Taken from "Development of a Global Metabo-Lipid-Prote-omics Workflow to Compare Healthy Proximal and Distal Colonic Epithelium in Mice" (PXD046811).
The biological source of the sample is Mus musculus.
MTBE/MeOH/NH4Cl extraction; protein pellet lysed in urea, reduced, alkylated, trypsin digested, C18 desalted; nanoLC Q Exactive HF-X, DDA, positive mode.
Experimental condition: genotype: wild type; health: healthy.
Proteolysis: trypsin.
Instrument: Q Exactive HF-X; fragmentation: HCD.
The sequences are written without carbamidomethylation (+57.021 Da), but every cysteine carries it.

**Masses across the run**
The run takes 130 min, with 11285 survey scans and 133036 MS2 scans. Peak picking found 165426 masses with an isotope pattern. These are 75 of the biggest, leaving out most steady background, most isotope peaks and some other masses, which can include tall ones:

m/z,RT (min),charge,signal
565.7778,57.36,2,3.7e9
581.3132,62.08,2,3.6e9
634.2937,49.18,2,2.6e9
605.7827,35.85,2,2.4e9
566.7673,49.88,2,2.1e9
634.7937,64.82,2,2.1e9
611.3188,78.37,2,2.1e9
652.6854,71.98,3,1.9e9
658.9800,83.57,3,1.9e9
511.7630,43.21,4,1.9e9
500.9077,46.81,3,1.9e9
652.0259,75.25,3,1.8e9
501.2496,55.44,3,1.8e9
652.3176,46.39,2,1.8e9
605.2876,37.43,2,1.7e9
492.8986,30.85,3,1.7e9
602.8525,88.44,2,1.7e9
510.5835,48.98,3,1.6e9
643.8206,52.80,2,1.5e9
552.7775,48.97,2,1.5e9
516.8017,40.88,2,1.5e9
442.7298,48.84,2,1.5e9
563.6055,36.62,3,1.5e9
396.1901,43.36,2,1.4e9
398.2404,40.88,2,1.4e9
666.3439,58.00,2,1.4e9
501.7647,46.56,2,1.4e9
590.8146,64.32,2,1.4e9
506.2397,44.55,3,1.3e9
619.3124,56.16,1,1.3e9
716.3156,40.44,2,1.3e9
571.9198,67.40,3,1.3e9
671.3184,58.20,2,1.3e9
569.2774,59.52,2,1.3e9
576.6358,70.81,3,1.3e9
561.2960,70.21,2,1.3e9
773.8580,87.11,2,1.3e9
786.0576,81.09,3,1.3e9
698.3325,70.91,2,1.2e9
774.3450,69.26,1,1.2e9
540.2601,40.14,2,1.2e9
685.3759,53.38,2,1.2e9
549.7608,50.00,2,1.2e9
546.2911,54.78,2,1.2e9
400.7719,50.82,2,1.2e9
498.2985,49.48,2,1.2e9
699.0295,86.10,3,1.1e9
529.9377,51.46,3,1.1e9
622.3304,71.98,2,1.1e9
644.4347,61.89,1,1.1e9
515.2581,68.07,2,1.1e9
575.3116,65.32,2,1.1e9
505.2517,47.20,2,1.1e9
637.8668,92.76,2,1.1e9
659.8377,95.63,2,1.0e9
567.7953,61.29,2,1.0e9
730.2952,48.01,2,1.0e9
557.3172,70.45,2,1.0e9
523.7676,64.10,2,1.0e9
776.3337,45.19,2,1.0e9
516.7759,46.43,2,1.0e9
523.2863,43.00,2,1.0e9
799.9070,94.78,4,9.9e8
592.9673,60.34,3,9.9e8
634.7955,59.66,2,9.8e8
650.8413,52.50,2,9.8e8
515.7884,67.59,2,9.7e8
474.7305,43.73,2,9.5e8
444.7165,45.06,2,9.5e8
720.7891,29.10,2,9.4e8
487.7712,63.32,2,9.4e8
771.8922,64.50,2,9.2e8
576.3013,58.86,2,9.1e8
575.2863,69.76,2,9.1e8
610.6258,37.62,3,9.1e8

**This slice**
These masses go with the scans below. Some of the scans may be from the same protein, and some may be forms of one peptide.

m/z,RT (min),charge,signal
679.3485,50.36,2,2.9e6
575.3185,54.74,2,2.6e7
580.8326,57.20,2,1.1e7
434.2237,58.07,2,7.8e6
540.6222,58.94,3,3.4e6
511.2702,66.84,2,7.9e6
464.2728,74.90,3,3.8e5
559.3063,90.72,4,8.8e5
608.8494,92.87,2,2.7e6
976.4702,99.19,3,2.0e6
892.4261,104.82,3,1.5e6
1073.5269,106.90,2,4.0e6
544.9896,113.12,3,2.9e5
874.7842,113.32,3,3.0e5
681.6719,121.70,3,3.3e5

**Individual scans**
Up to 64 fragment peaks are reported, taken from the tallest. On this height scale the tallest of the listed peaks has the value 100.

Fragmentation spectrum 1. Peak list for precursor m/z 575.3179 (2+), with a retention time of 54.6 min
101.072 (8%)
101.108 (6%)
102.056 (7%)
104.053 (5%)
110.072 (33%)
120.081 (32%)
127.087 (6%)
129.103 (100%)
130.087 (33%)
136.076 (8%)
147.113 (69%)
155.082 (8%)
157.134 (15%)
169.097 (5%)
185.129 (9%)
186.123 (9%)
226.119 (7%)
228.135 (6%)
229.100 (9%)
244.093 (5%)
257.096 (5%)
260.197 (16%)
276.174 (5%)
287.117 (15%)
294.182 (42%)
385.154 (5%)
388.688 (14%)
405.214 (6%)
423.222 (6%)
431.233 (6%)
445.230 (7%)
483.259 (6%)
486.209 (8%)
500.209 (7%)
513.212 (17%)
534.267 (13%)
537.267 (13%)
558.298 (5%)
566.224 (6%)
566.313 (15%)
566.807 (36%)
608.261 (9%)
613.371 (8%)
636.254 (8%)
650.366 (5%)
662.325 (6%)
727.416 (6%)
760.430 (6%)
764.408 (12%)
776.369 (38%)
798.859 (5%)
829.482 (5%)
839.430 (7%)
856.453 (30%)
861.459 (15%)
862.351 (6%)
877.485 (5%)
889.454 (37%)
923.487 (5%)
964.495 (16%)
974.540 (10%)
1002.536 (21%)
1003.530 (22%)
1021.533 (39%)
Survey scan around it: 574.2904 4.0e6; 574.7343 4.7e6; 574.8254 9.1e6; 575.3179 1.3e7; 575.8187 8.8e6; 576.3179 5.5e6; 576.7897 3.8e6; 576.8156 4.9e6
Proposed peptide: KGSLNINEFK
Confidence: 0.99
From: Protein S100-A13 (S100a13, P97352)
Ions assigned:
101.072 (8%) [n/a]
101.108 (6%) [a1]
102.056 (7%) [Imm-E]
104.053 (5%) [n/a]
110.072 (33%) [n/a]
120.081 (32%) [Imm-F]
127.087 (6%) [n/a]
129.103 (100%) [y1-H2O]
130.087 (33%) [y1-NH3]
136.076 (8%) [n/a]
147.113 (69%) [y1]
155.082 (8%) [n/a]
157.134 (15%) [n/a]
169.097 (5%) [b2-NH3]
185.129 (9%) [n/a]
186.123 (9%) [b2]
226.119 (7%) [n/a]
228.135 (6%) [int LN]
229.100 (9%) [n/a]
244.093 (5%) [int NE]
257.096 (5%) [n/a]
260.197 (16%) [n/a]
276.174 (5%) [n/a]
287.117 (15%) [n/a]
294.182 (42%) [y2]
385.154 (5%) [n/a]
388.688 (14%) [n/a]
405.214 (6%) [y3-H2O]
423.222 (6%) [y3]
431.233 (6%) [n/a]
445.230 (7%) [n/a]
483.259 (6%) [b5-NH3]
486.209 (8%) [n/a]
500.209 (7%) [n/a]
513.212 (17%) [n/a]
534.267 (13%) [n/a]
537.267 (13%) [y4]
558.298 (5%) [n/a]
566.224 (6%) [n/a]
566.313 (15%) [parent-H2O 2+]
566.807 (36%) [parent-NH3 2+]
608.261 (9%) [n/a]
613.371 (8%) [b6]
636.254 (8%) [n/a]
650.366 (5%) [n/a]
662.325 (6%) [n/a]
727.416 (6%) [b7]
760.430 (6%) [n/a]
764.408 (12%) [y6]
776.369 (38%) [n/a]
798.859 (5%) [n/a]
829.482 (5%) [n/a]
839.430 (7%) [b8-NH3]
856.453 (30%) [b8]
861.459 (15%) [n/a]
862.351 (6%) [n/a]
877.485 (5%) [y7]
889.454 (37%) [n/a]
923.487 (5%) [n/a]
964.495 (16%) [y8]
974.540 (10%) [n/a]
1002.536 (21%) [n/a]
1003.530 (22%) [b9]
1021.533 (39%) [y9]

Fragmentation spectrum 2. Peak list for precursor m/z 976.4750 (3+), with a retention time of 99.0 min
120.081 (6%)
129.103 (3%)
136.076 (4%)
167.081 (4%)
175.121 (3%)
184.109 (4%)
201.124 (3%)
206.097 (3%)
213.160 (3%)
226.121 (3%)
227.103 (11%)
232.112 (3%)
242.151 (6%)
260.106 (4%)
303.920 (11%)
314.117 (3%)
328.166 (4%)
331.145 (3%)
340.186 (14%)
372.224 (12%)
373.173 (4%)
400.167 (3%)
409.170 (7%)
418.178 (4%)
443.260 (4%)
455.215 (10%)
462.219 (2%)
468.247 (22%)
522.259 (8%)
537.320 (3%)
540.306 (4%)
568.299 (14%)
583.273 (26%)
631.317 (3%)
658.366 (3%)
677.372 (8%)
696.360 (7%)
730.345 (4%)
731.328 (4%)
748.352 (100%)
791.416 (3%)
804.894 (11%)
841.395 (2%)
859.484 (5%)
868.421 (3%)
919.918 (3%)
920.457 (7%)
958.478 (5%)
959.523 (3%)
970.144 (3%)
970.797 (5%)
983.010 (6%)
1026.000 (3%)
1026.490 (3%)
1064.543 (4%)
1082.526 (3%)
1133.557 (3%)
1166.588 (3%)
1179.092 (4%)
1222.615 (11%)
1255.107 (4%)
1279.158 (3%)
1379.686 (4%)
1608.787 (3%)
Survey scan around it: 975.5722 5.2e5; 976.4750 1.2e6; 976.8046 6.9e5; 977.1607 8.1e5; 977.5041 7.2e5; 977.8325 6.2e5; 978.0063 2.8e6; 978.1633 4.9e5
Proposed peptide: QMASPFTLVIDDPSGNSFVENPHAPQK with an M+1 precursor
Confidence: 0.99
From: Zinc finger protein ZPR1 (Zpr1, Q62384)
Ions assigned:
120.081 (6%) [Imm-F]
129.103 (3%) [y1-H2O]
136.076 (4%) [n/a]
167.081 (4%) [n/a]
175.121 (3%) [n/a]
184.109 (4%) [n/a]
201.124 (3%) [n/a]
206.097 (3%) [n/a]
213.160 (3%) [n/a]
226.121 (3%) [n/a]
227.103 (11%) [n/a]
232.112 (3%) [a2]
242.151 (6%) [n/a]
260.106 (4%) [b2]
303.920 (11%) [n/a]
314.117 (3%) [b3-NH3]
328.166 (4%) [n/a]
331.145 (3%) [b3]
340.186 (14%) [n/a]
372.224 (12%) [y3]
373.173 (4%) [n/a]
400.167 (3%) [b4-H2O]
409.170 (7%) [n/a]
418.178 (4%) [b4]
443.260 (4%) [y4]
455.215 (10%) [n/a]
462.219 (2%) [n/a]
468.247 (22%) [n/a]
522.259 (8%) [n/a]
537.320 (3%) [n/a]
540.306 (4%) [n/a]
568.299 (14%) [n/a]
583.273 (26%) [n/a]
631.317 (3%) [n/a]
658.366 (3%) [n/a]
677.372 (8%) [y6]
696.360 (7%) [n/a]
730.345 (4%) [n/a]
731.328 (4%) [n/a]
748.352 (100%) [n/a]
791.416 (3%) [y7]
804.894 (11%) [y15 2+]
841.395 (2%) [n/a]
859.484 (5%) [n/a]
868.421 (3%) [n/a]
919.918 (3%) [y17 2+]
920.457 (7%) [y8]
958.478 (5%) [b9-NH3]
959.523 (3%) [n/a]
970.144 (3%) [parent-H2O 3+]
970.797 (5%) [n/a]
983.010 (6%) [n/a]
1026.000 (3%) [y19 2+]
1026.490 (3%) [n/a]
1064.543 (4%) [n/a]
1082.526 (3%) [y20 2+]
1133.557 (3%) [n/a]
1166.588 (3%) [y10]
1179.092 (4%) [n/a]
1222.615 (11%) [n/a]
1255.107 (4%) [y23 2+]
1279.158 (3%) [n/a]
1379.686 (4%) [n/a]
1608.787 (3%) [y15]

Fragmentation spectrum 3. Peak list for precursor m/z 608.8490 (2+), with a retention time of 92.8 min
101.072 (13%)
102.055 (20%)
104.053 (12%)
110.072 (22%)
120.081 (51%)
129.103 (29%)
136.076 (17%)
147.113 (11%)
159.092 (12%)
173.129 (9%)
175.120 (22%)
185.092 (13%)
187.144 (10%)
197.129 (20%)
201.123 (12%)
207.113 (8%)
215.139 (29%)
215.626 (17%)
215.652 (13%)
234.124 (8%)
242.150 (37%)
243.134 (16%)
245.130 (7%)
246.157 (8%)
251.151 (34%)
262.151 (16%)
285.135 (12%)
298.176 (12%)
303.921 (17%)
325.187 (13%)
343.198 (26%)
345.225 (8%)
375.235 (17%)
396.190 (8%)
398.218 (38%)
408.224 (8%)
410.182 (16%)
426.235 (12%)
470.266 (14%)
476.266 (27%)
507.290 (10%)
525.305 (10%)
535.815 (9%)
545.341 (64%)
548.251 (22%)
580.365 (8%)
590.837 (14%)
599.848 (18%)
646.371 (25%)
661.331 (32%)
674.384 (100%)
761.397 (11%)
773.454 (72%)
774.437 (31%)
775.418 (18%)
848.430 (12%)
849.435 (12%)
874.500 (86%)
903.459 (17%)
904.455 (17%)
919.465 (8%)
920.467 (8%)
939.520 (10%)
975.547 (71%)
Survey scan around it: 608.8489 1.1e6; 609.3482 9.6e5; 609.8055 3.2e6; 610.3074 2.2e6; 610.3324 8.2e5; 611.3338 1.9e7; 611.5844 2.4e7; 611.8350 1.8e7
Proposed peptide: GALTTVEGLISR
Confidence: 0.99
From: Zinc finger protein ZPR1 (Zpr1, Q62384)
Ions assigned:
101.072 (13%) [a2]
102.055 (20%) [Imm-E]
104.053 (12%) [n/a]
110.072 (22%) [n/a]
120.081 (51%) [n/a]
129.103 (29%) [n/a]
136.076 (17%) [n/a]
147.113 (11%) [n/a]
159.092 (12%) [n/a]
173.129 (9%) [int TV-CO]
175.120 (22%) [y1]
185.092 (13%) [n/a]
187.144 (10%) [int LT-CO]
197.129 (20%) [int LT-H2O]
201.123 (12%) [int TV]
207.113 (8%) [n/a]
215.139 (29%) [int LT]
215.626 (17%) [n/a]
215.652 (13%) [n/a]
234.124 (8%) [n/a]
242.150 (37%) [b3]
243.134 (16%) [n/a]
245.130 (7%) [n/a]
246.157 (8%) [n/a]
251.151 (34%) [n/a]
262.151 (16%) [y2]
285.135 (12%) [n/a]
298.176 (12%) [n/a]
303.921 (17%) [n/a]
325.187 (13%) [b4-H2O]
343.198 (26%) [b4]
345.225 (8%) [n/a]
375.235 (17%) [y3]
396.190 (8%) [n/a]
398.218 (38%) [n/a]
408.224 (8%) [n/a]
410.182 (16%) [n/a]
426.235 (12%) [b5-H2O]
470.266 (14%) [n/a]
476.266 (27%) [n/a]
507.290 (10%) [n/a]
525.305 (10%) [b6-H2O]
535.815 (9%) [y10-H2O 2+]
545.341 (64%) [y5]
548.251 (22%) [n/a]
580.365 (8%) [n/a]
590.837 (14%) [n/a]
599.848 (18%) [parent-H2O 2+]
646.371 (25%) [n/a]
661.331 (32%) [n/a]
674.384 (100%) [y6]
761.397 (11%) [n/a]
773.454 (72%) [y7]
774.437 (31%) [n/a]
775.418 (18%) [n/a]
848.430 (12%) [n/a]
849.435 (12%) [n/a]
874.500 (86%) [y8]
903.459 (17%) [n/a]
904.455 (17%) [n/a]
919.465 (8%) [n/a]
920.467 (8%) [n/a]
939.520 (10%) [n/a]
975.547 (71%) [y9]
Probably co-isolated: RFDEILEASDGIMVAR (3+), giving 246.157 (y2) | 345.225 (y3) | 476.266 (y4) | 548.251 (b4) | 646.371 (y6) | 661.331 (b5) | 761.397 (y7) | 848.430 (y8) | 903.459 (b7) | 919.465 (y9)

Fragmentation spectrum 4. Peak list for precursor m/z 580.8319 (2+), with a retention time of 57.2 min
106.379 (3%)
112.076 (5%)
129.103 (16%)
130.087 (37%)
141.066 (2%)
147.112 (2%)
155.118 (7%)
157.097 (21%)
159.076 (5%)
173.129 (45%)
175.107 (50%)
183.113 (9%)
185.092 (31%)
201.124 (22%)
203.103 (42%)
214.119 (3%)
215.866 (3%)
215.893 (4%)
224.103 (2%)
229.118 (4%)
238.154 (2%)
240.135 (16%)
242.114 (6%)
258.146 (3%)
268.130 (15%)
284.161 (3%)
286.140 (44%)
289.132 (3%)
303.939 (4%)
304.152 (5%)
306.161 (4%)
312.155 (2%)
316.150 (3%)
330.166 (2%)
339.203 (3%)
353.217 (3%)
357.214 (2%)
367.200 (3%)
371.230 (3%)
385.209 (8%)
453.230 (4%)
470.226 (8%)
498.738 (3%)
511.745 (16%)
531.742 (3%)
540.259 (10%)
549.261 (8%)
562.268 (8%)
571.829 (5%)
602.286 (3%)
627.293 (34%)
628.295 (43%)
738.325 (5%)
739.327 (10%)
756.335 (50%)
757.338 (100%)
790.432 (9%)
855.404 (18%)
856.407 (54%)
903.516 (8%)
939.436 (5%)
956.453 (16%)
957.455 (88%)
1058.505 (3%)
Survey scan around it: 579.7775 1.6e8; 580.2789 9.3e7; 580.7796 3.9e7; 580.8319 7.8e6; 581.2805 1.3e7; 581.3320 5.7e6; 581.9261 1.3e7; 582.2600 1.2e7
Proposed peptide: EKISLQDLSK
Confidence: 0.90
From: Protein phosphatase 1 regulatory subunit 12C (Ppp1r12c, Q3UMT1)
Ions assigned:
106.379 (3%) [n/a]
112.076 (5%) [n/a]
129.103 (16%) [y1-H2O]
130.087 (37%) [y1-NH3]
141.066 (2%) [n/a]
147.112 (2%) [y1]
155.118 (7%) [n/a]
157.097 (21%) [n/a]
159.076 (5%) [n/a]
173.129 (45%) [n/a]
175.107 (50%) [n/a]
183.113 (9%) [n/a]
185.092 (31%) [n/a]
201.124 (22%) [n/a]
203.103 (42%) [n/a]
214.119 (3%) [n/a]
215.866 (3%) [n/a]
215.893 (4%) [n/a]
224.103 (2%) [n/a]
229.118 (4%) [n/a]
238.154 (2%) [n/a]
240.135 (16%) [b2-H2O]
242.114 (6%) [n/a]
258.146 (3%) [b2]
268.130 (15%) [n/a]
284.161 (3%) [n/a]
286.140 (44%) [n/a]
289.132 (3%) [n/a]
303.939 (4%) [n/a]
304.152 (5%) [n/a]
306.161 (4%) [n/a]
312.155 (2%) [n/a]
316.150 (3%) [n/a]
330.166 (2%) [n/a]
339.203 (3%) [n/a]
353.217 (3%) [b3-H2O]
357.214 (2%) [n/a]
367.200 (3%) [n/a]
371.230 (3%) [b3]
385.209 (8%) [n/a]
453.230 (4%) [n/a]
470.226 (8%) [n/a]
498.738 (3%) [n/a]
511.745 (16%) [n/a]
531.742 (3%) [n/a]
540.259 (10%) [n/a]
549.261 (8%) [n/a]
562.268 (8%) [n/a]
571.829 (5%) [parent-H2O 2+]
602.286 (3%) [n/a]
627.293 (34%) [n/a]
628.295 (43%) [n/a]
738.325 (5%) [n/a]
739.327 (10%) [n/a]
756.335 (50%) [n/a]
757.338 (100%) [n/a]
790.432 (9%) [y7]
855.404 (18%) [n/a]
856.407 (54%) [n/a]
903.516 (8%) [y8]
939.436 (5%) [n/a]
956.453 (16%) [n/a]
957.455 (88%) [n/a]
1058.505 (3%) [n/a]
Probably co-isolated: TTTVESSFMR (2+), giving 203.103 (b2) | 304.152 (b3) | 306.161 (y2) | 453.230 (y3) | 540.259 (y4) | 627.293 (y5) | 756.335 (y6) | 855.404 (y7) | 956.453 (y8)

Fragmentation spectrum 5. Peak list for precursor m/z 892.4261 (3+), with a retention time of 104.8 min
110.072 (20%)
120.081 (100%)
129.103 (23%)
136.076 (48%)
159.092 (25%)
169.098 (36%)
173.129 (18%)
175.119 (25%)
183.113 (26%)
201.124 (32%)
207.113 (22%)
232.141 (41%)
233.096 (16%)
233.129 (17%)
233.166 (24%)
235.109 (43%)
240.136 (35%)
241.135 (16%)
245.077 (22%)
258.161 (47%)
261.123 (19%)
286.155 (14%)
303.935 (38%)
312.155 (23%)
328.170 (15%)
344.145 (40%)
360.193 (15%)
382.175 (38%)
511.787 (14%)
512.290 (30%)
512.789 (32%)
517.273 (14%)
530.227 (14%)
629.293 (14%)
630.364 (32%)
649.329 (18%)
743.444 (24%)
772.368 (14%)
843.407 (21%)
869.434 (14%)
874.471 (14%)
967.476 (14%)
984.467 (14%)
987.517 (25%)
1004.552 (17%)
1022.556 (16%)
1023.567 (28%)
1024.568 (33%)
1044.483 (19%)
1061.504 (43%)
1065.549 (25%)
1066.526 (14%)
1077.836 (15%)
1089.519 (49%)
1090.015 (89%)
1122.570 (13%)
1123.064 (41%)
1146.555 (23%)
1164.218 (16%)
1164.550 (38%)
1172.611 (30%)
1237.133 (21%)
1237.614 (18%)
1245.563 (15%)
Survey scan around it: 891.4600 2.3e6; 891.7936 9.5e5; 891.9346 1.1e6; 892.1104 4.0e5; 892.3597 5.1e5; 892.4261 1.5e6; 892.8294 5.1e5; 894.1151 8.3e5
Proposed peptide: no confident match

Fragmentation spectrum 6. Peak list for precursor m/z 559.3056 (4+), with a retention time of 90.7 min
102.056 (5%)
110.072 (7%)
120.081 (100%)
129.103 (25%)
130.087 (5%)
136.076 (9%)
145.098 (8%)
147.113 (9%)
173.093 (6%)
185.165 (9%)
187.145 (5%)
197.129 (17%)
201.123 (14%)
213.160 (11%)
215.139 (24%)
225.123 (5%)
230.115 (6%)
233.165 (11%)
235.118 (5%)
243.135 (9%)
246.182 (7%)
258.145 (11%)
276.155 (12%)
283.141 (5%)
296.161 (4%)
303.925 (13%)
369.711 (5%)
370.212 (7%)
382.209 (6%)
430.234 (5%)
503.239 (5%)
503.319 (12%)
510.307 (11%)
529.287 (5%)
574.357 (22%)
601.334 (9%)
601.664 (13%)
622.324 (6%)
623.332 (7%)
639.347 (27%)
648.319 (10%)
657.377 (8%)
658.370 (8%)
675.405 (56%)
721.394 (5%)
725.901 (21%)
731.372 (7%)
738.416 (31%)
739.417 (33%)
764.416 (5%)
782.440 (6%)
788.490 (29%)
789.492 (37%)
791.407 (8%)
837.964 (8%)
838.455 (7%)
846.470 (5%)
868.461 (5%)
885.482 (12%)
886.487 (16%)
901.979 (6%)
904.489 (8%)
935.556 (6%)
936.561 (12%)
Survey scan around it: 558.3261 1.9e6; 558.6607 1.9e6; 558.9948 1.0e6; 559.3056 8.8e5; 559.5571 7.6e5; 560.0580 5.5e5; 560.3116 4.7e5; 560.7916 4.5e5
Proposed peptide: ELATQQLPHLLKDVGSLDEK
Confidence: 0.90
From: Protein S100-A13 (S100a13, P97352)
Ions assigned:
102.056 (5%) [a1]
110.072 (7%) [Imm-H]
120.081 (100%) [n/a]
129.103 (25%) [y1-H2O]
130.087 (5%) [y1-NH3]
136.076 (9%) [n/a]
145.098 (8%) [n/a]
147.113 (9%) [y1]
173.093 (6%) [n/a]
185.165 (9%) [n/a]
187.145 (5%) [n/a]
197.129 (17%) [n/a]
201.123 (14%) [n/a]
213.160 (11%) [n/a]
215.139 (24%) [a2]
225.123 (5%) [b2-H2O]
230.115 (6%) [n/a]
233.165 (11%) [n/a]
235.118 (5%) [n/a]
243.135 (9%) [b2]
246.182 (7%) [n/a]
258.145 (11%) [y2-H2O]
276.155 (12%) [y2]
283.141 (5%) [n/a]
296.161 (4%) [b3-H2O]
303.925 (13%) [n/a]
369.711 (5%) [n/a]
370.212 (7%) [n/a]
382.209 (6%) [n/a]
430.234 (5%) [n/a]
503.239 (5%) [n/a]
503.319 (12%) [n/a]
510.307 (11%) [n/a]
529.287 (5%) [n/a]
574.357 (22%) [n/a]
601.334 (9%) [n/a]
601.664 (13%) [n/a]
622.324 (6%) [n/a]
623.332 (7%) [n/a]
639.347 (27%) [n/a]
648.319 (10%) [y6]
657.377 (8%) [n/a]
658.370 (8%) [n/a]
675.405 (56%) [n/a]
721.394 (5%) [n/a]
725.901 (21%) [y13 2+]
731.372 (7%) [n/a]
738.416 (31%) [n/a]
739.417 (33%) [n/a]
764.416 (5%) [n/a]
782.440 (6%) [y14 2+]
788.490 (29%) [n/a]
789.492 (37%) [n/a]
791.407 (8%) [n/a]
837.964 (8%) [y15-NH3 2+]
838.455 (7%) [n/a]
846.470 (5%) [y15 2+]
868.461 (5%) [n/a]
885.482 (12%) [n/a]
886.487 (16%) [n/a]
901.979 (6%) [y16-NH3 2+]
904.489 (8%) [n/a]
935.556 (6%) [n/a]
936.561 (12%) [n/a]
Probably co-isolated: DIKPANVFITATGVVK (3+), giving 246.182 (y2) | 503.319 (y5) | 574.357 (y6) | 639.347 (b6) | 675.405 (y7) | 738.416 (b7) | 788.490 (y8) | 885.482 (b8) | 935.556 (y9)

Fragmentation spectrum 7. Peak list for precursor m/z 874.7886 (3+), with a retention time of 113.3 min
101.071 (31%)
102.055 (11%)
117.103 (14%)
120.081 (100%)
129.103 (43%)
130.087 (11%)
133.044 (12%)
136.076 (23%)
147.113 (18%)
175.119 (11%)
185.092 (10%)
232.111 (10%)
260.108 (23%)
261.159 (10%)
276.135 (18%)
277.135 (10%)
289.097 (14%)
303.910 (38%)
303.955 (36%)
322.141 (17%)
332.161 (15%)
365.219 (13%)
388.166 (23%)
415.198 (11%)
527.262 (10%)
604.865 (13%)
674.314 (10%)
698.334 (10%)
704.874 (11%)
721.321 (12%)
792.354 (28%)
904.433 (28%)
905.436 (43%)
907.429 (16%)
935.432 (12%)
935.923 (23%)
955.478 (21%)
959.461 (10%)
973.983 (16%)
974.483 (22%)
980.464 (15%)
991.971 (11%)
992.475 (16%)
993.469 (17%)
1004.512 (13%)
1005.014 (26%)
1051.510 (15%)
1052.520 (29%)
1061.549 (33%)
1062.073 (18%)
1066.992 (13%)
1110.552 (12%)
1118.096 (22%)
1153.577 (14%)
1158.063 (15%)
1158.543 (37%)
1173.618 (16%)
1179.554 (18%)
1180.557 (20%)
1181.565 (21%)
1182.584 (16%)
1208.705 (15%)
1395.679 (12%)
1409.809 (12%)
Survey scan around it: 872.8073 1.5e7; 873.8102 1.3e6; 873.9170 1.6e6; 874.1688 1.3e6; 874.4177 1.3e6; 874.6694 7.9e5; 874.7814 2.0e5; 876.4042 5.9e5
Proposed peptide: VCQLLVN(+0.98)EQEPCKFLLDAVFAK
Confidence: 0.60
Alternative assignments: VCQLLVNEQ(+0.98)EPCKFLLDAVFAK (prob. 0.10); other (prob. 0.30)
From: Ubiquitin carboxyl-terminal hydrolase 47 (Usp47, Q8BY87), if the peptide is right
Ions assigned (first sequence):
101.071 (31%) [Imm-Q]
102.055 (11%) [Imm-E]
117.103 (14%) [n/a]
120.081 (100%) [Imm-F]
129.103 (43%) [y1-H2O]
130.087 (11%) [y1-NH3]
133.044 (12%) [Imm-C(cam)]
136.076 (23%) [n/a]
147.113 (18%) [y1]
175.119 (11%) [n/a]
185.092 (10%) [n/a]
232.111 (10%) [a2]
260.108 (23%) [b2]
261.159 (10%) [n/a]
276.135 (18%) [n/a]
277.135 (10%) [n/a]
289.097 (14%) [n/a]
303.910 (38%) [n/a]
303.955 (36%) [n/a]
322.141 (17%) [n/a]
332.161 (15%) [n/a]
365.219 (13%) [y3]
388.166 (23%) [b3]
415.198 (11%) [n/a]
527.262 (10%) [n/a]
604.865 (13%) [n/a]
674.314 (10%) [n/a]
698.334 (10%) [n/a]
704.874 (11%) [n/a]
721.321 (12%) [n/a]
792.354 (28%) [n/a]
904.433 (28%) [n/a]
905.436 (43%) [n/a]
907.429 (16%) [n/a]
935.432 (12%) [n/a]
935.923 (23%) [n/a]
955.478 (21%) [y16 2+]
959.461 (10%) [n/a]
973.983 (16%) [n/a]
974.483 (22%) [n/a]
980.464 (15%) [n/a]
991.971 (11%) [n/a]
992.475 (16%) [n/a]
993.469 (17%) [n/a]
1004.512 (13%) [n/a]
1005.014 (26%) [y17 2+]
1051.510 (15%) [n/a]
1052.520 (29%) [n/a]
1061.549 (33%) [y18 2+]
1062.073 (18%) [n/a]
1066.992 (13%) [n/a]
1110.552 (12%) [n/a]
1118.096 (22%) [y19 2+]
1153.577 (14%) [n/a]
1158.063 (15%) [n/a]
1158.543 (37%) [n/a]
1173.618 (16%) [y20-NH3 2+]
1179.554 (18%) [n/a]
1180.557 (20%) [n/a]
1181.565 (21%) [n/a]
1182.584 (16%) [n/a]
1208.705 (15%) [n/a]
1395.679 (12%) [n/a]
1409.809 (12%) [n/a]

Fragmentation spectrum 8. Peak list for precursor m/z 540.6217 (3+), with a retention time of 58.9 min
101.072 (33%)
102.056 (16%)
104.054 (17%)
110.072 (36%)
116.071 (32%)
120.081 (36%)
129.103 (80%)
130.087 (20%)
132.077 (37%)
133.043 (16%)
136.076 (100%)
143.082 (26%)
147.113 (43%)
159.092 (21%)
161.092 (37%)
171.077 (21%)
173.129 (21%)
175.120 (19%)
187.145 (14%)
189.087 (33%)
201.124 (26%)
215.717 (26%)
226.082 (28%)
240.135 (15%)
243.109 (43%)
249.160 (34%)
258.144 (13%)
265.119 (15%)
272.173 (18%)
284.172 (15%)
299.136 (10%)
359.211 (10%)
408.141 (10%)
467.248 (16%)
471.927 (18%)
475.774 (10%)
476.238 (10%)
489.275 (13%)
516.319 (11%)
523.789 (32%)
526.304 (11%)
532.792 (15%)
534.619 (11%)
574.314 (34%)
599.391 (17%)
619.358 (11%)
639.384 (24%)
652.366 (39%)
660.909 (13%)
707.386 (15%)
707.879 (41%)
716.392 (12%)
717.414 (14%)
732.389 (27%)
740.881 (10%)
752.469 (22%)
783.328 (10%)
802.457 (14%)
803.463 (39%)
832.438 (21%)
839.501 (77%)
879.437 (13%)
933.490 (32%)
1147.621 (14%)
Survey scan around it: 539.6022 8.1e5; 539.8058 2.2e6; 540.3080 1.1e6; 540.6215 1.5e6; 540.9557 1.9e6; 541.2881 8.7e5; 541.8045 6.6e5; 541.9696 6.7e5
Proposed peptide: STQGVTLTDLKEAEK
Confidence: 0.99
From: Protein phosphatase 1 regulatory subunit 12C (Ppp1r12c, Q3UMT1)
Ions assigned:
101.072 (33%) [Imm-Q]
102.056 (16%) [Imm-E]
104.054 (17%) [n/a]
110.072 (36%) [n/a]
116.071 (32%) [n/a]
120.081 (36%) [n/a]
129.103 (80%) [y1-H2O]
130.087 (20%) [y1-NH3]
132.077 (37%) [n/a]
133.043 (16%) [n/a]
136.076 (100%) [n/a]
143.082 (26%) [n/a]
147.113 (43%) [y1]
159.092 (21%) [n/a]
161.092 (37%) [a2]
171.077 (21%) [b2-H2O]
173.129 (21%) [n/a]
175.120 (19%) [n/a]
187.145 (14%) [n/a]
189.087 (33%) [b2]
201.124 (26%) [n/a]
215.717 (26%) [n/a]
226.082 (28%) [n/a]
240.135 (15%) [n/a]
243.109 (43%) [n/a]
249.160 (34%) [n/a]
258.144 (13%) [y2-H2O]
265.119 (15%) [n/a]
272.173 (18%) [n/a]
284.172 (15%) [n/a]
299.136 (10%) [b3-H2O]
359.211 (10%) [y6 2+]
408.141 (10%) [n/a]
467.248 (16%) [y8 2+]
471.927 (18%) [n/a]
475.774 (10%) [n/a]
476.238 (10%) [y4]
489.275 (13%) [n/a]
516.319 (11%) [n/a]
523.789 (32%) [y9 2+]
526.304 (11%) [n/a]
532.792 (15%) [n/a]
534.619 (11%) [parent-H2O 3+]
574.314 (34%) [y10 2+]
599.391 (17%) [n/a]
619.358 (11%) [n/a]
639.384 (24%) [n/a]
652.366 (39%) [n/a]
660.909 (13%) [n/a]
707.386 (15%) [y13-H2O 2+]
707.879 (41%) [y13-NH3 2+]
716.392 (12%) [y13 2+]
717.414 (14%) [y6]
732.389 (27%) [n/a]
740.881 (10%) [n/a]
752.469 (22%) [n/a]
783.328 (10%) [n/a]
802.457 (14%) [n/a]
803.463 (39%) [n/a]
832.438 (21%) [y7]
839.501 (77%) [n/a]
879.437 (13%) [n/a]
933.490 (32%) [y8]
1147.621 (14%) [y10]

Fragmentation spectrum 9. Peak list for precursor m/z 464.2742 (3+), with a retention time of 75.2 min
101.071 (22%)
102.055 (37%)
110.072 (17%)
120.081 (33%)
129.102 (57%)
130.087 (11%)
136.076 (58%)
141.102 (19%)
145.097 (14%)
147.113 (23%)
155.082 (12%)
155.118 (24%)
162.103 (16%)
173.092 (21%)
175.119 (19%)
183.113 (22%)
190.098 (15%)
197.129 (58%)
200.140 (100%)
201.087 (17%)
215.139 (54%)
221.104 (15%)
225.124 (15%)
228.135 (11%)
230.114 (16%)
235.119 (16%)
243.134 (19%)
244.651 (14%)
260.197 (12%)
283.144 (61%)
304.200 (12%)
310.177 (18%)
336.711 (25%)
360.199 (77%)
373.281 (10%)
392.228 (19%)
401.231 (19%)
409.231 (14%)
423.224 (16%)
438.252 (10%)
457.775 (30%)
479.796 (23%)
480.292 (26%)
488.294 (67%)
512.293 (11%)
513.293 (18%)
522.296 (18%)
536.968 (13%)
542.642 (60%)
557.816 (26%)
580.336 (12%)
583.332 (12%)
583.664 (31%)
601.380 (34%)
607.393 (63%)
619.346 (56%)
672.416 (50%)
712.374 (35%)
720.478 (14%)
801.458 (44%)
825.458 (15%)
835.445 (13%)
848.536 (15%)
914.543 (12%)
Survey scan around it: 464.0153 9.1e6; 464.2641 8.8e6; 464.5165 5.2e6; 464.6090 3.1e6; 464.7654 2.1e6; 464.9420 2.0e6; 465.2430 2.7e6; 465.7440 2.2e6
Compared with scan 6, the neutral mass is about 843.39 Da lighter. Shared peaks include scan 6's b2 and y1. Moved by the same mass, divided by the ion's charge: that scan's y13 2+ to 304.200 (y5 2+ here).
Proposed peptide: ELATQQLPHLLK
Confidence: 0.99
From: Protein S100-A13 (S100a13, P97352)
Ions assigned:
101.071 (22%) [Imm-Q]
102.055 (37%) [a1]
110.072 (17%) [Imm-H]
120.081 (33%) [n/a]
129.102 (57%) [y1-H2O]
130.087 (11%) [y1-NH3]
136.076 (58%) [n/a]
141.102 (19%) [n/a]
145.097 (14%) [n/a]
147.113 (23%) [y1]
155.082 (12%) [n/a]
155.118 (24%) [n/a]
162.103 (16%) [n/a]
173.092 (21%) [n/a]
175.119 (19%) [n/a]
183.113 (22%) [n/a]
190.098 (15%) [n/a]
197.129 (58%) [n/a]
200.140 (100%) [n/a]
201.087 (17%) [n/a]
215.139 (54%) [a2]
221.104 (15%) [n/a]
225.124 (15%) [b2-H2O]
228.135 (11%) [n/a]
230.114 (16%) [n/a]
235.119 (16%) [n/a]
243.134 (19%) [b2]
244.651 (14%) [n/a]
260.197 (12%) [y2]
283.144 (61%) [n/a]
304.200 (12%) [y5 2+]
310.177 (18%) [n/a]
336.711 (25%) [n/a]
360.199 (77%) [n/a]
373.281 (10%) [y3]
392.228 (19%) [n/a]
401.231 (19%) [n/a]
409.231 (14%) [n/a]
423.224 (16%) [n/a]
438.252 (10%) [n/a]
457.775 (30%) [n/a]
479.796 (23%) [n/a]
480.292 (26%) [y8-NH3 2+]
488.294 (67%) [n/a]
512.293 (11%) [n/a]
513.293 (18%) [n/a]
522.296 (18%) [n/a]
536.968 (13%) [n/a]
542.642 (60%) [n/a]
557.816 (26%) [n/a]
580.336 (12%) [n/a]
583.332 (12%) [n/a]
583.664 (31%) [n/a]
601.380 (34%) [n/a]
607.393 (63%) [y5]
619.346 (56%) [n/a]
672.416 (50%) [n/a]
712.374 (35%) [n/a]
720.478 (14%) [y6]
801.458 (44%) [n/a]
825.458 (15%) [n/a]
835.445 (13%) [n/a]
848.536 (15%) [y7]
914.543 (12%) [n/a]
Probably co-isolated: NINRLQAEIEALKGQR (4+), giving 175.119 (y1) | 228.135 (b2) | 360.199 (y3) | 488.294 (y4) | 601.380 (y5) | 672.416 (y6) | 801.458 (y7) | 914.543 (y8)

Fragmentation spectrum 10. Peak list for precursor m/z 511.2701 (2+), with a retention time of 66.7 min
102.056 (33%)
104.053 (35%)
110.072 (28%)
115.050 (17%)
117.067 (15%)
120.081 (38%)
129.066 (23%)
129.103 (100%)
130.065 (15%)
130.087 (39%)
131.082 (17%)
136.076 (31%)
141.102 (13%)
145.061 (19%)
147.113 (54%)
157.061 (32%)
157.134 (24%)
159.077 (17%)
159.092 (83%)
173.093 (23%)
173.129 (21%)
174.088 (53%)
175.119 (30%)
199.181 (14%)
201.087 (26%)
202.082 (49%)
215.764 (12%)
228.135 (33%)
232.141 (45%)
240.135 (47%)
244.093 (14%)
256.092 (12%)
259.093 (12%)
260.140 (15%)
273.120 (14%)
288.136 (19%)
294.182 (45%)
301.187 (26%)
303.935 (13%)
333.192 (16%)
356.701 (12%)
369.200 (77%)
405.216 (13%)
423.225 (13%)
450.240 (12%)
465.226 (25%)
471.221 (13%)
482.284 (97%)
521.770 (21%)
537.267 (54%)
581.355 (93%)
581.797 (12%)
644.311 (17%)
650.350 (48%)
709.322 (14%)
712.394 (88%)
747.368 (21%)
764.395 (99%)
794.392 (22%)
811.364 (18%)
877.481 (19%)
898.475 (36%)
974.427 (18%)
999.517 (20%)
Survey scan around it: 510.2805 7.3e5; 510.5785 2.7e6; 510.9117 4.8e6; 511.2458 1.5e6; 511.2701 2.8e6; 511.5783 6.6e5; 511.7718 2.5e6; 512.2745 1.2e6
Compared with scan 1, this peptide measures about 128.10 Da lighter. The peaks in common include that scan's y1, y2, y3, y4, y6 and y7.
Proposed peptide: GSLNINEFK
Confidence: 0.99
From: Protein S100-A13 (S100a13, P97352)
Ions assigned:
102.056 (33%) [Imm-E]
104.053 (35%) [n/a]
110.072 (28%) [n/a]
115.050 (17%) [n/a]
117.067 (15%) [a2]
120.081 (38%) [Imm-F]
129.066 (23%) [n/a]
129.103 (100%) [y1-H2O]
130.065 (15%) [n/a]
130.087 (39%) [y1-NH3]
131.082 (17%) [n/a]
136.076 (31%) [n/a]
141.102 (13%) [n/a]
145.061 (19%) [b2]
147.113 (54%) [y1]
157.061 (32%) [n/a]
157.134 (24%) [n/a]
159.077 (17%) [n/a]
159.092 (83%) [n/a]
173.093 (23%) [n/a]
173.129 (21%) [n/a]
174.088 (53%) [n/a]
175.119 (30%) [n/a]
199.181 (14%) [n/a]
201.087 (26%) [n/a]
202.082 (49%) [n/a]
215.764 (12%) [n/a]
228.135 (33%) [n/a]
232.141 (45%) [n/a]
240.135 (47%) [b3-H2O]
244.093 (14%) [n/a]
256.092 (12%) [n/a]
259.093 (12%) [n/a]
260.140 (15%) [n/a]
273.120 (14%) [n/a]
288.136 (19%) [n/a]
294.182 (45%) [y2]
301.187 (26%) [n/a]
303.935 (13%) [n/a]
333.192 (16%) [n/a]
356.701 (12%) [n/a]
369.200 (77%) [n/a]
405.216 (13%) [y3-H2O]
423.225 (13%) [y3]
450.240 (12%) [n/a]
465.226 (25%) [n/a]
471.221 (13%) [int NINE]
482.284 (97%) [n/a]
521.770 (21%) [n/a]
537.267 (54%) [y4]
581.355 (93%) [n/a]
581.797 (12%) [n/a]
644.311 (17%) [n/a]
650.350 (48%) [y5]
709.322 (14%) [n/a]
712.394 (88%) [n/a]
747.368 (21%) [y6-NH3]
764.395 (99%) [y6]
794.392 (22%) [n/a]
811.364 (18%) [n/a]
877.481 (19%) [y7]
898.475 (36%) [n/a]
974.427 (18%) [n/a]
999.517 (20%) [n/a]
Probably co-isolated: NSAEETWMVIHGR (3+), giving 175.119 (y1) | 202.082 (b2) | 232.141 (y2) | 273.120 (b3) | 369.200 (y3) | 482.284 (y4) | 581.355 (y5) | 712.394 (y6) | 898.475 (y7) | 999.517 (y8)

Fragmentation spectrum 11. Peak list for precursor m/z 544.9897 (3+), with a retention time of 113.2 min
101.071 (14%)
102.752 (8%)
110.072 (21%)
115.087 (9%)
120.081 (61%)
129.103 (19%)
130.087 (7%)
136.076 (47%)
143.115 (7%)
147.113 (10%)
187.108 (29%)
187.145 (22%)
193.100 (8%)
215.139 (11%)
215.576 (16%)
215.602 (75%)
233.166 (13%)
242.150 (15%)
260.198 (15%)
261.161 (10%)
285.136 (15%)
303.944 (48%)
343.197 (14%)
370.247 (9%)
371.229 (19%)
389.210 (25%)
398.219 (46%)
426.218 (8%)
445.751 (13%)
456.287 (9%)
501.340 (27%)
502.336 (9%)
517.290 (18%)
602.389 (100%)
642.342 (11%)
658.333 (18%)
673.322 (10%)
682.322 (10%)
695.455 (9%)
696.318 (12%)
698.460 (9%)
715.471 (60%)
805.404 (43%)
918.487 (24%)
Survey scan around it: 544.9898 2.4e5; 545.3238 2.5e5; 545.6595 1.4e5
Proposed peptide: FLHFPYLLTLQLK
Confidence: 0.99
From: Ubiquitin carboxyl-terminal hydrolase 47 (Usp47, Q8BY87)
Ions assigned:
101.071 (14%) [Imm-Q]
102.752 (8%) [n/a]
110.072 (21%) [Imm-H]
115.087 (9%) [n/a]
120.081 (61%) [Imm-F]
129.103 (19%) [y1-H2O]
130.087 (7%) [y1-NH3]
136.076 (47%) [Imm-Y]
143.115 (7%) [n/a]
147.113 (10%) [y1]
187.108 (29%) [n/a]
187.145 (22%) [int LT-CO]
193.100 (8%) [n/a]
215.139 (11%) [int LT]
215.576 (16%) [n/a]
215.602 (75%) [n/a]
233.166 (13%) [a2]
242.150 (15%) [int LQ]
260.198 (15%) [y2]
261.161 (10%) [b2]
285.136 (15%) [int HF]
303.944 (48%) [n/a]
343.197 (14%) [int TLQ]
370.247 (9%) [y3-H2O]
371.229 (19%) [y3-NH3]
389.210 (25%) [n/a]
398.219 (46%) [b3]
426.218 (8%) [n/a]
445.751 (13%) [n/a]
456.287 (9%) [n/a]
501.340 (27%) [y4]
502.336 (9%) [n/a]
517.290 (18%) [n/a]
602.389 (100%) [y5]
642.342 (11%) [b5]
658.333 (18%) [n/a]
673.322 (10%) [n/a]
682.322 (10%) [n/a]
695.455 (9%) [n/a]
696.318 (12%) [n/a]
698.460 (9%) [n/a]
715.471 (60%) [y6]
805.404 (43%) [b6]
918.487 (24%) [b7]

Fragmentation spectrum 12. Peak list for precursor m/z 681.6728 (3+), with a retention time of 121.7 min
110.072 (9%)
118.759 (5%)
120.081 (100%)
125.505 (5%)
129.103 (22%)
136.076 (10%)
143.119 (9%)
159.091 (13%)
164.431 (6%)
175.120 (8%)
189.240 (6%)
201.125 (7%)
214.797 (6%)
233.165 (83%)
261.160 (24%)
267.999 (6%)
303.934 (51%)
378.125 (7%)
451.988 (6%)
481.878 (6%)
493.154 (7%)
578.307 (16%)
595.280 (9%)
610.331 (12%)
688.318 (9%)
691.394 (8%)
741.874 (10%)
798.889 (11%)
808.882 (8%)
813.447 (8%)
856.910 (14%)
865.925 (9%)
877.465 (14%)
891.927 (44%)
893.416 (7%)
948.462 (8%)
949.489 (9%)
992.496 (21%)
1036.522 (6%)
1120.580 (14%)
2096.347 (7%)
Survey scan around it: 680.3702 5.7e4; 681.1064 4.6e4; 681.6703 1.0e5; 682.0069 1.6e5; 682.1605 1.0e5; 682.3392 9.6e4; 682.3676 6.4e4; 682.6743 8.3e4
Proposed peptide: FLADDFDVKDWINAAFR
Confidence: 0.99
From: Conserved oligomeric Golgi complex subunit 7 (Cog7, Q3UM29)
Ions assigned:
110.072 (9%) [n/a]
118.759 (5%) [n/a]
120.081 (100%) [Imm-F]
125.505 (5%) [n/a]
129.103 (22%) [n/a]
136.076 (10%) [n/a]
143.119 (9%) [n/a]
159.091 (13%) [Imm-W]
164.431 (6%) [n/a]
175.120 (8%) [y1]
189.240 (6%) [n/a]
201.125 (7%) [n/a]
214.797 (6%) [n/a]
233.165 (83%) [a2]
261.160 (24%) [b2]
267.999 (6%) [n/a]
303.934 (51%) [n/a]
378.125 (7%) [n/a]
451.988 (6%) [n/a]
481.878 (6%) [n/a]
493.154 (7%) [int DDFD]
578.307 (16%) [y5]
595.280 (9%) [n/a]
610.331 (12%) [y10 2+]
688.318 (9%) [n/a]
691.394 (8%) [y6]
741.874 (10%) [n/a]
798.889 (11%) [y13 2+]
808.882 (8%) [n/a]
813.447 (8%) [n/a]
856.910 (14%) [n/a]
865.925 (9%) [n/a]
877.465 (14%) [y7]
891.927 (44%) [y15 2+]
893.416 (7%) [n/a]
948.462 (8%) [y16 2+]
949.489 (9%) [n/a]
992.496 (21%) [y8]
1036.522 (6%) [n/a]
1120.580 (14%) [y9]
2096.347 (7%) [n/a]

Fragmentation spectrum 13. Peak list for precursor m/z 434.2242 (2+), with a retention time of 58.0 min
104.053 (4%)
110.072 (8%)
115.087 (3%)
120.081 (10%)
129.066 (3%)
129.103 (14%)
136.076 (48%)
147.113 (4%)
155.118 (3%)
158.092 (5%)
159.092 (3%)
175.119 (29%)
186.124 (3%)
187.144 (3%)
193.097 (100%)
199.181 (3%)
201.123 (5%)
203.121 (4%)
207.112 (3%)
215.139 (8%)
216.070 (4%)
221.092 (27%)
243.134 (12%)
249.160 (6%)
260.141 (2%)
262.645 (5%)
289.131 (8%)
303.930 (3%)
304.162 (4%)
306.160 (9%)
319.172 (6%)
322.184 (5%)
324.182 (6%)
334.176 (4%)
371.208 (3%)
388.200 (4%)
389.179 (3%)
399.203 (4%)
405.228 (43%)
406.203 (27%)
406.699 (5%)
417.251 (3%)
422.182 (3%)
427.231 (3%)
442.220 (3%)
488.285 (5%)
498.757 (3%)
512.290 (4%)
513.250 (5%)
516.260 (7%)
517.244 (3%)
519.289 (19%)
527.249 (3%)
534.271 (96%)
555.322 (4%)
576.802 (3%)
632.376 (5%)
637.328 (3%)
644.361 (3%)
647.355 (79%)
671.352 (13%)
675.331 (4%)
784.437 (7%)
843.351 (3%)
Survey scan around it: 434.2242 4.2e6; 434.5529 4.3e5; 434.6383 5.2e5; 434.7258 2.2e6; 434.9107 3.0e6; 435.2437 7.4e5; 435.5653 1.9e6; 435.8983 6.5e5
Proposed peptide: GYIEVMR
Confidence: 0.99
From: Protein phosphatase 1 regulatory subunit 12C (Ppp1r12c, Q3UMT1)
Ions assigned:
104.053 (4%) [Imm-M]
110.072 (8%) [n/a]
115.087 (3%) [n/a]
120.081 (10%) [n/a]
129.066 (3%) [n/a]
129.103 (14%) [n/a]
136.076 (48%) [Imm-Y]
147.113 (4%) [n/a]
155.118 (3%) [n/a]
158.092 (5%) [y1-NH3]
159.092 (3%) [n/a]
175.119 (29%) [y1]
186.124 (3%) [n/a]
187.144 (3%) [n/a]
193.097 (100%) [a2]
199.181 (3%) [n/a]
201.123 (5%) [n/a]
203.121 (4%) [n/a]
207.112 (3%) [n/a]
215.139 (8%) [int IE-CO]
216.070 (4%) [n/a]
221.092 (27%) [b2]
243.134 (12%) [int IE]
249.160 (6%) [n/a]
260.141 (2%) [n/a]
262.645 (5%) [n/a]
289.131 (8%) [y2-NH3]
303.930 (3%) [n/a]
304.162 (4%) [n/a]
306.160 (9%) [y2]
319.172 (6%) [n/a]
322.184 (5%) [n/a]
324.182 (6%) [y5 2+]
334.176 (4%) [b3]
371.208 (3%) [n/a]
388.200 (4%) [y3-NH3]
389.179 (3%) [n/a]
399.203 (4%) [n/a]
405.228 (43%) [y3]
406.203 (27%) [n/a]
406.699 (5%) [n/a]
417.251 (3%) [n/a]
422.182 (3%) [n/a]
427.231 (3%) [n/a]
442.220 (3%) [n/a]
488.285 (5%) [n/a]
498.757 (3%) [n/a]
512.290 (4%) [n/a]
513.250 (5%) [n/a]
516.260 (7%) [y4-H2O]
517.244 (3%) [y4-NH3]
519.289 (19%) [n/a]
527.249 (3%) [n/a]
534.271 (96%) [y4]
555.322 (4%) [n/a]
576.802 (3%) [n/a]
632.376 (5%) [n/a]
637.328 (3%) [n/a]
644.361 (3%) [n/a]
647.355 (79%) [y5]
671.352 (13%) [n/a]
675.331 (4%) [n/a]
784.437 (7%) [n/a]
843.351 (3%) [n/a]
Probably co-isolated: SGKPGPFLLSGSR (3+), giving 319.172 (y3) | 406.203 (y4) | 427.231 (b5) | 519.289 (y5) | 632.376 (y6) | 671.352 (b7) | 784.437 (b8)

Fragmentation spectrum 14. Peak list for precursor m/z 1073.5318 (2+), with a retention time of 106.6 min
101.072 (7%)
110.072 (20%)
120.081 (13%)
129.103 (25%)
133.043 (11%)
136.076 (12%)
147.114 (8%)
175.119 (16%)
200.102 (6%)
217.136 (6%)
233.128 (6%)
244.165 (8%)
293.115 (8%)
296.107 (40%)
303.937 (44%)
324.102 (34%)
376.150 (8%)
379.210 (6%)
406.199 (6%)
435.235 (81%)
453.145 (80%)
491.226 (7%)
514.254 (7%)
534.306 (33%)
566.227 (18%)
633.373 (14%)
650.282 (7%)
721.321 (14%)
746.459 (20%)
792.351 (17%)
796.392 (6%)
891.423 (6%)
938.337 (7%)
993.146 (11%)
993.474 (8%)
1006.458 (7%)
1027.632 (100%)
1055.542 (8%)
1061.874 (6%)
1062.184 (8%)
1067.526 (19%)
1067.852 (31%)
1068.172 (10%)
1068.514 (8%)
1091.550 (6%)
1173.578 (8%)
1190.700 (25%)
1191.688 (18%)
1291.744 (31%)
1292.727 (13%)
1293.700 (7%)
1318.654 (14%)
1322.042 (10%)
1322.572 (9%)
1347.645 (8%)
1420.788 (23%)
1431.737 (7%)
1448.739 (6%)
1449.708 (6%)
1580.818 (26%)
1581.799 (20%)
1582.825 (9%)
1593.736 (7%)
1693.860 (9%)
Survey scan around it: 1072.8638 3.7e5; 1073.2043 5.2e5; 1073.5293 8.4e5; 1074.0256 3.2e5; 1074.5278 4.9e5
Proposed peptide: CYELCETYPALLVVPYR
Confidence: 0.90
From: Myotubularin (Mtm1, Q9Z2C5)
Ions assigned:
101.072 (7%) [n/a]
110.072 (20%) [n/a]
120.081 (13%) [n/a]
129.103 (25%) [n/a]
133.043 (11%) [a1]
136.076 (12%) [Imm-Y]
147.114 (8%) [n/a]
175.119 (16%) [y1]
200.102 (6%) [n/a]
217.136 (6%) [n/a]
233.128 (6%) [n/a]
244.165 (8%) [n/a]
293.115 (8%) [int YE]
296.107 (40%) [a2]
303.937 (44%) [n/a]
324.102 (34%) [b2]
376.150 (8%) [n/a]
379.210 (6%) [n/a]
406.199 (6%) [int YEL]
435.235 (81%) [y3]
453.145 (80%) [b3]
491.226 (7%) [n/a]
514.254 (7%) [n/a]
534.306 (33%) [y4]
566.227 (18%) [b4]
633.373 (14%) [y5]
650.282 (7%) [n/a]
721.321 (14%) [n/a]
746.459 (20%) [y6]
792.351 (17%) [n/a]
796.392 (6%) [n/a]
891.423 (6%) [n/a]
938.337 (7%) [b7-H2O]
993.146 (11%) [n/a]
993.474 (8%) [n/a]
1006.458 (7%) [n/a]
1027.632 (100%) [y9]
1055.542 (8%) [n/a]
1061.874 (6%) [n/a]
1062.184 (8%) [n/a]
1067.526 (19%) [n/a]
1067.852 (31%) [n/a]
1068.172 (10%) [n/a]
1068.514 (8%) [n/a]
1091.550 (6%) [n/a]
1173.578 (8%) [n/a]
1190.700 (25%) [y10]
1191.688 (18%) [n/a]
1291.744 (31%) [y11]
1292.727 (13%) [n/a]
1293.700 (7%) [n/a]
1318.654 (14%) [n/a]
1322.042 (10%) [n/a]
1322.572 (9%) [n/a]
1347.645 (8%) [n/a]
1420.788 (23%) [y12]
1431.737 (7%) [n/a]
1448.739 (6%) [n/a]
1449.708 (6%) [n/a]
1580.818 (26%) [y13]
1581.799 (20%) [n/a]
1582.825 (9%) [n/a]
1593.736 (7%) [n/a]
1693.860 (9%) [n/a]
Probably co-isolated: MIKPFFHSLCDKYSNVVFLEVDVDDCQDVAADCEVK (4+), giving 147.114 (y1) | 650.282 (y5) | 721.321 (y6) | 891.423 (y8) | 1006.458 (y9)

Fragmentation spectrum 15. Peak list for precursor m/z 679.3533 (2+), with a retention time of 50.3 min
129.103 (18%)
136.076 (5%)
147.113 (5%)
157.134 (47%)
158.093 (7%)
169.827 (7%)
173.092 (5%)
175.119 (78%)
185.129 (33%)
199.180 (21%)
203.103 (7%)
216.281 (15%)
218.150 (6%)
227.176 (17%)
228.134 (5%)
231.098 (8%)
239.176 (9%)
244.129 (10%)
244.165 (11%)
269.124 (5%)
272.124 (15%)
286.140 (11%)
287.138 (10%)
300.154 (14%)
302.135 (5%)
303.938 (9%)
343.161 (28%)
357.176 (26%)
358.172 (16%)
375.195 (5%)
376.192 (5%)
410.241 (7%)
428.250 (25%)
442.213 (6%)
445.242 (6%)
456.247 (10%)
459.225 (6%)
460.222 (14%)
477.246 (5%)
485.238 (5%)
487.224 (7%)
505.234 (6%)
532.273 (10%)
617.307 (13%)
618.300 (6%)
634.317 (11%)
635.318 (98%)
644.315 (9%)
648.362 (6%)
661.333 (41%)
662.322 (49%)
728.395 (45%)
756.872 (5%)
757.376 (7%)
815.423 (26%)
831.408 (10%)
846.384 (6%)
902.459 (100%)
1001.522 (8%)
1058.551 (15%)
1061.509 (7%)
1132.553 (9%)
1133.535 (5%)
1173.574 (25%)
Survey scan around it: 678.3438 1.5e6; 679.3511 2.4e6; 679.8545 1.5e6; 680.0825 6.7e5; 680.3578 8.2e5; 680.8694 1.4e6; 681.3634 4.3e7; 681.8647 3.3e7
Proposed peptide: ALN(+0.98)GVSSPVSSNPK
Confidence: 0.99
From: Protein phosphatase 1 regulatory subunit 12C (Ppp1r12c, Q3UMT1)
Ions assigned:
129.103 (18%) [y1-H2O]
136.076 (5%) [n/a]
147.113 (5%) [y1]
157.134 (47%) [a2]
158.093 (7%) [n/a]
169.827 (7%) [n/a]
173.092 (5%) [n/a]
175.119 (78%) [n/a]
185.129 (33%) [b2]
199.180 (21%) [n/a]
203.103 (7%) [n/a]
216.281 (15%) [n/a]
218.150 (6%) [n/a]
227.176 (17%) [n/a]
228.134 (5%) [n/a]
231.098 (8%) [n/a]
239.176 (9%) [n/a]
244.129 (10%) [int GVS]
244.165 (11%) [y2]
269.124 (5%) [n/a]
272.124 (15%) [int N(+0.98)GV]
286.140 (11%) [int LN(+0.98)G]
287.138 (10%) [n/a]
300.154 (14%) [b3]
302.135 (5%) [n/a]
303.938 (9%) [n/a]
343.161 (28%) [n/a]
357.176 (26%) [b4]
358.172 (16%) [n/a]
375.195 (5%) [n/a]
376.192 (5%) [n/a]
410.241 (7%) [n/a]
428.250 (25%) [a5]
442.213 (6%) [n/a]
445.242 (6%) [y4]
456.247 (10%) [b5]
459.225 (6%) [n/a]
460.222 (14%) [n/a]
477.246 (5%) [n/a]
485.238 (5%) [int PVSSN]
487.224 (7%) [n/a]
505.234 (6%) [n/a]
532.273 (10%) [y5]
617.307 (13%) [n/a]
618.300 (6%) [n/a]
634.317 (11%) [n/a]
635.318 (98%) [y13-NH3 2+]
644.315 (9%) [n/a]
648.362 (6%) [n/a]
661.333 (41%) [n/a]
662.322 (49%) [n/a]
728.395 (45%) [y7]
756.872 (5%) [n/a]
757.376 (7%) [n/a]
815.423 (26%) [y8]
831.408 (10%) [n/a]
846.384 (6%) [n/a]
902.459 (100%) [y9]
1001.522 (8%) [y10]
1058.551 (15%) [y11]
1061.509 (7%) [n/a]
1132.553 (9%) [n/a]
1133.535 (5%) [n/a]
1173.574 (25%) [y12]

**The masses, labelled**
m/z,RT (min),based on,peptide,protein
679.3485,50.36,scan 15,ALN(+0.98)GVSSPVSSNPK,Ppp1r12c
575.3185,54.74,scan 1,KGSLNINEFK,S100a13
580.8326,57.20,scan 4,EKISLQDLSK,Ppp1r12c
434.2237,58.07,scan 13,GYIEVMR,Ppp1r12c
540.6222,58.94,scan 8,STQGVTLTDLKEAEK,Ppp1r12c
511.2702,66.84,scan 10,GSLNINEFK,S100a13
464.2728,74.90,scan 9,ELATQQLPHLLK,S100a13
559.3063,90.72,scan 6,ELATQQLPHLLKDVGSLDEK,S100a13
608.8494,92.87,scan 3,GALTTVEGLISR,Zpr1
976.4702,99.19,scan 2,QMASPFTLVIDDPSGNSFVENPHAPQK with an M+1 precursor,Zpr1
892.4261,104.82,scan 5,unknown,-
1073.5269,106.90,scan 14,CYELCETYPALLVVPYR,Mtm1
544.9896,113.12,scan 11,FLHFPYLLTLQLK,Usp47
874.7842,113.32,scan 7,VCQLLVN(+0.98)EQEPCKFLLDAVFAK (uncertain),"Usp47, if the peptide is right"
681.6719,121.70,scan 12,FLADDFDVKDWINAAFR,Cog7

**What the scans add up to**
- Scans 1, 6, 9 and 10: 4 peptides of Protein S100-A13 (S100a13, P97352). These scans cover residues 30-59 of its 98 residues.
- Scans 2 and 3: 2 peptides of Zinc finger protein ZPR1 (Zpr1, Q62384). These scans cover residues 141-152 and 187-213 of its 459 residues.
- Scans 4, 8, 13 and 15: 4 peptides of Protein phosphatase 1 regulatory subunit 12C (Ppp1r12c, Q3UMT1). These scans cover residues 242-248, 356-365, 397-410 and 559-573 of its 782 residues.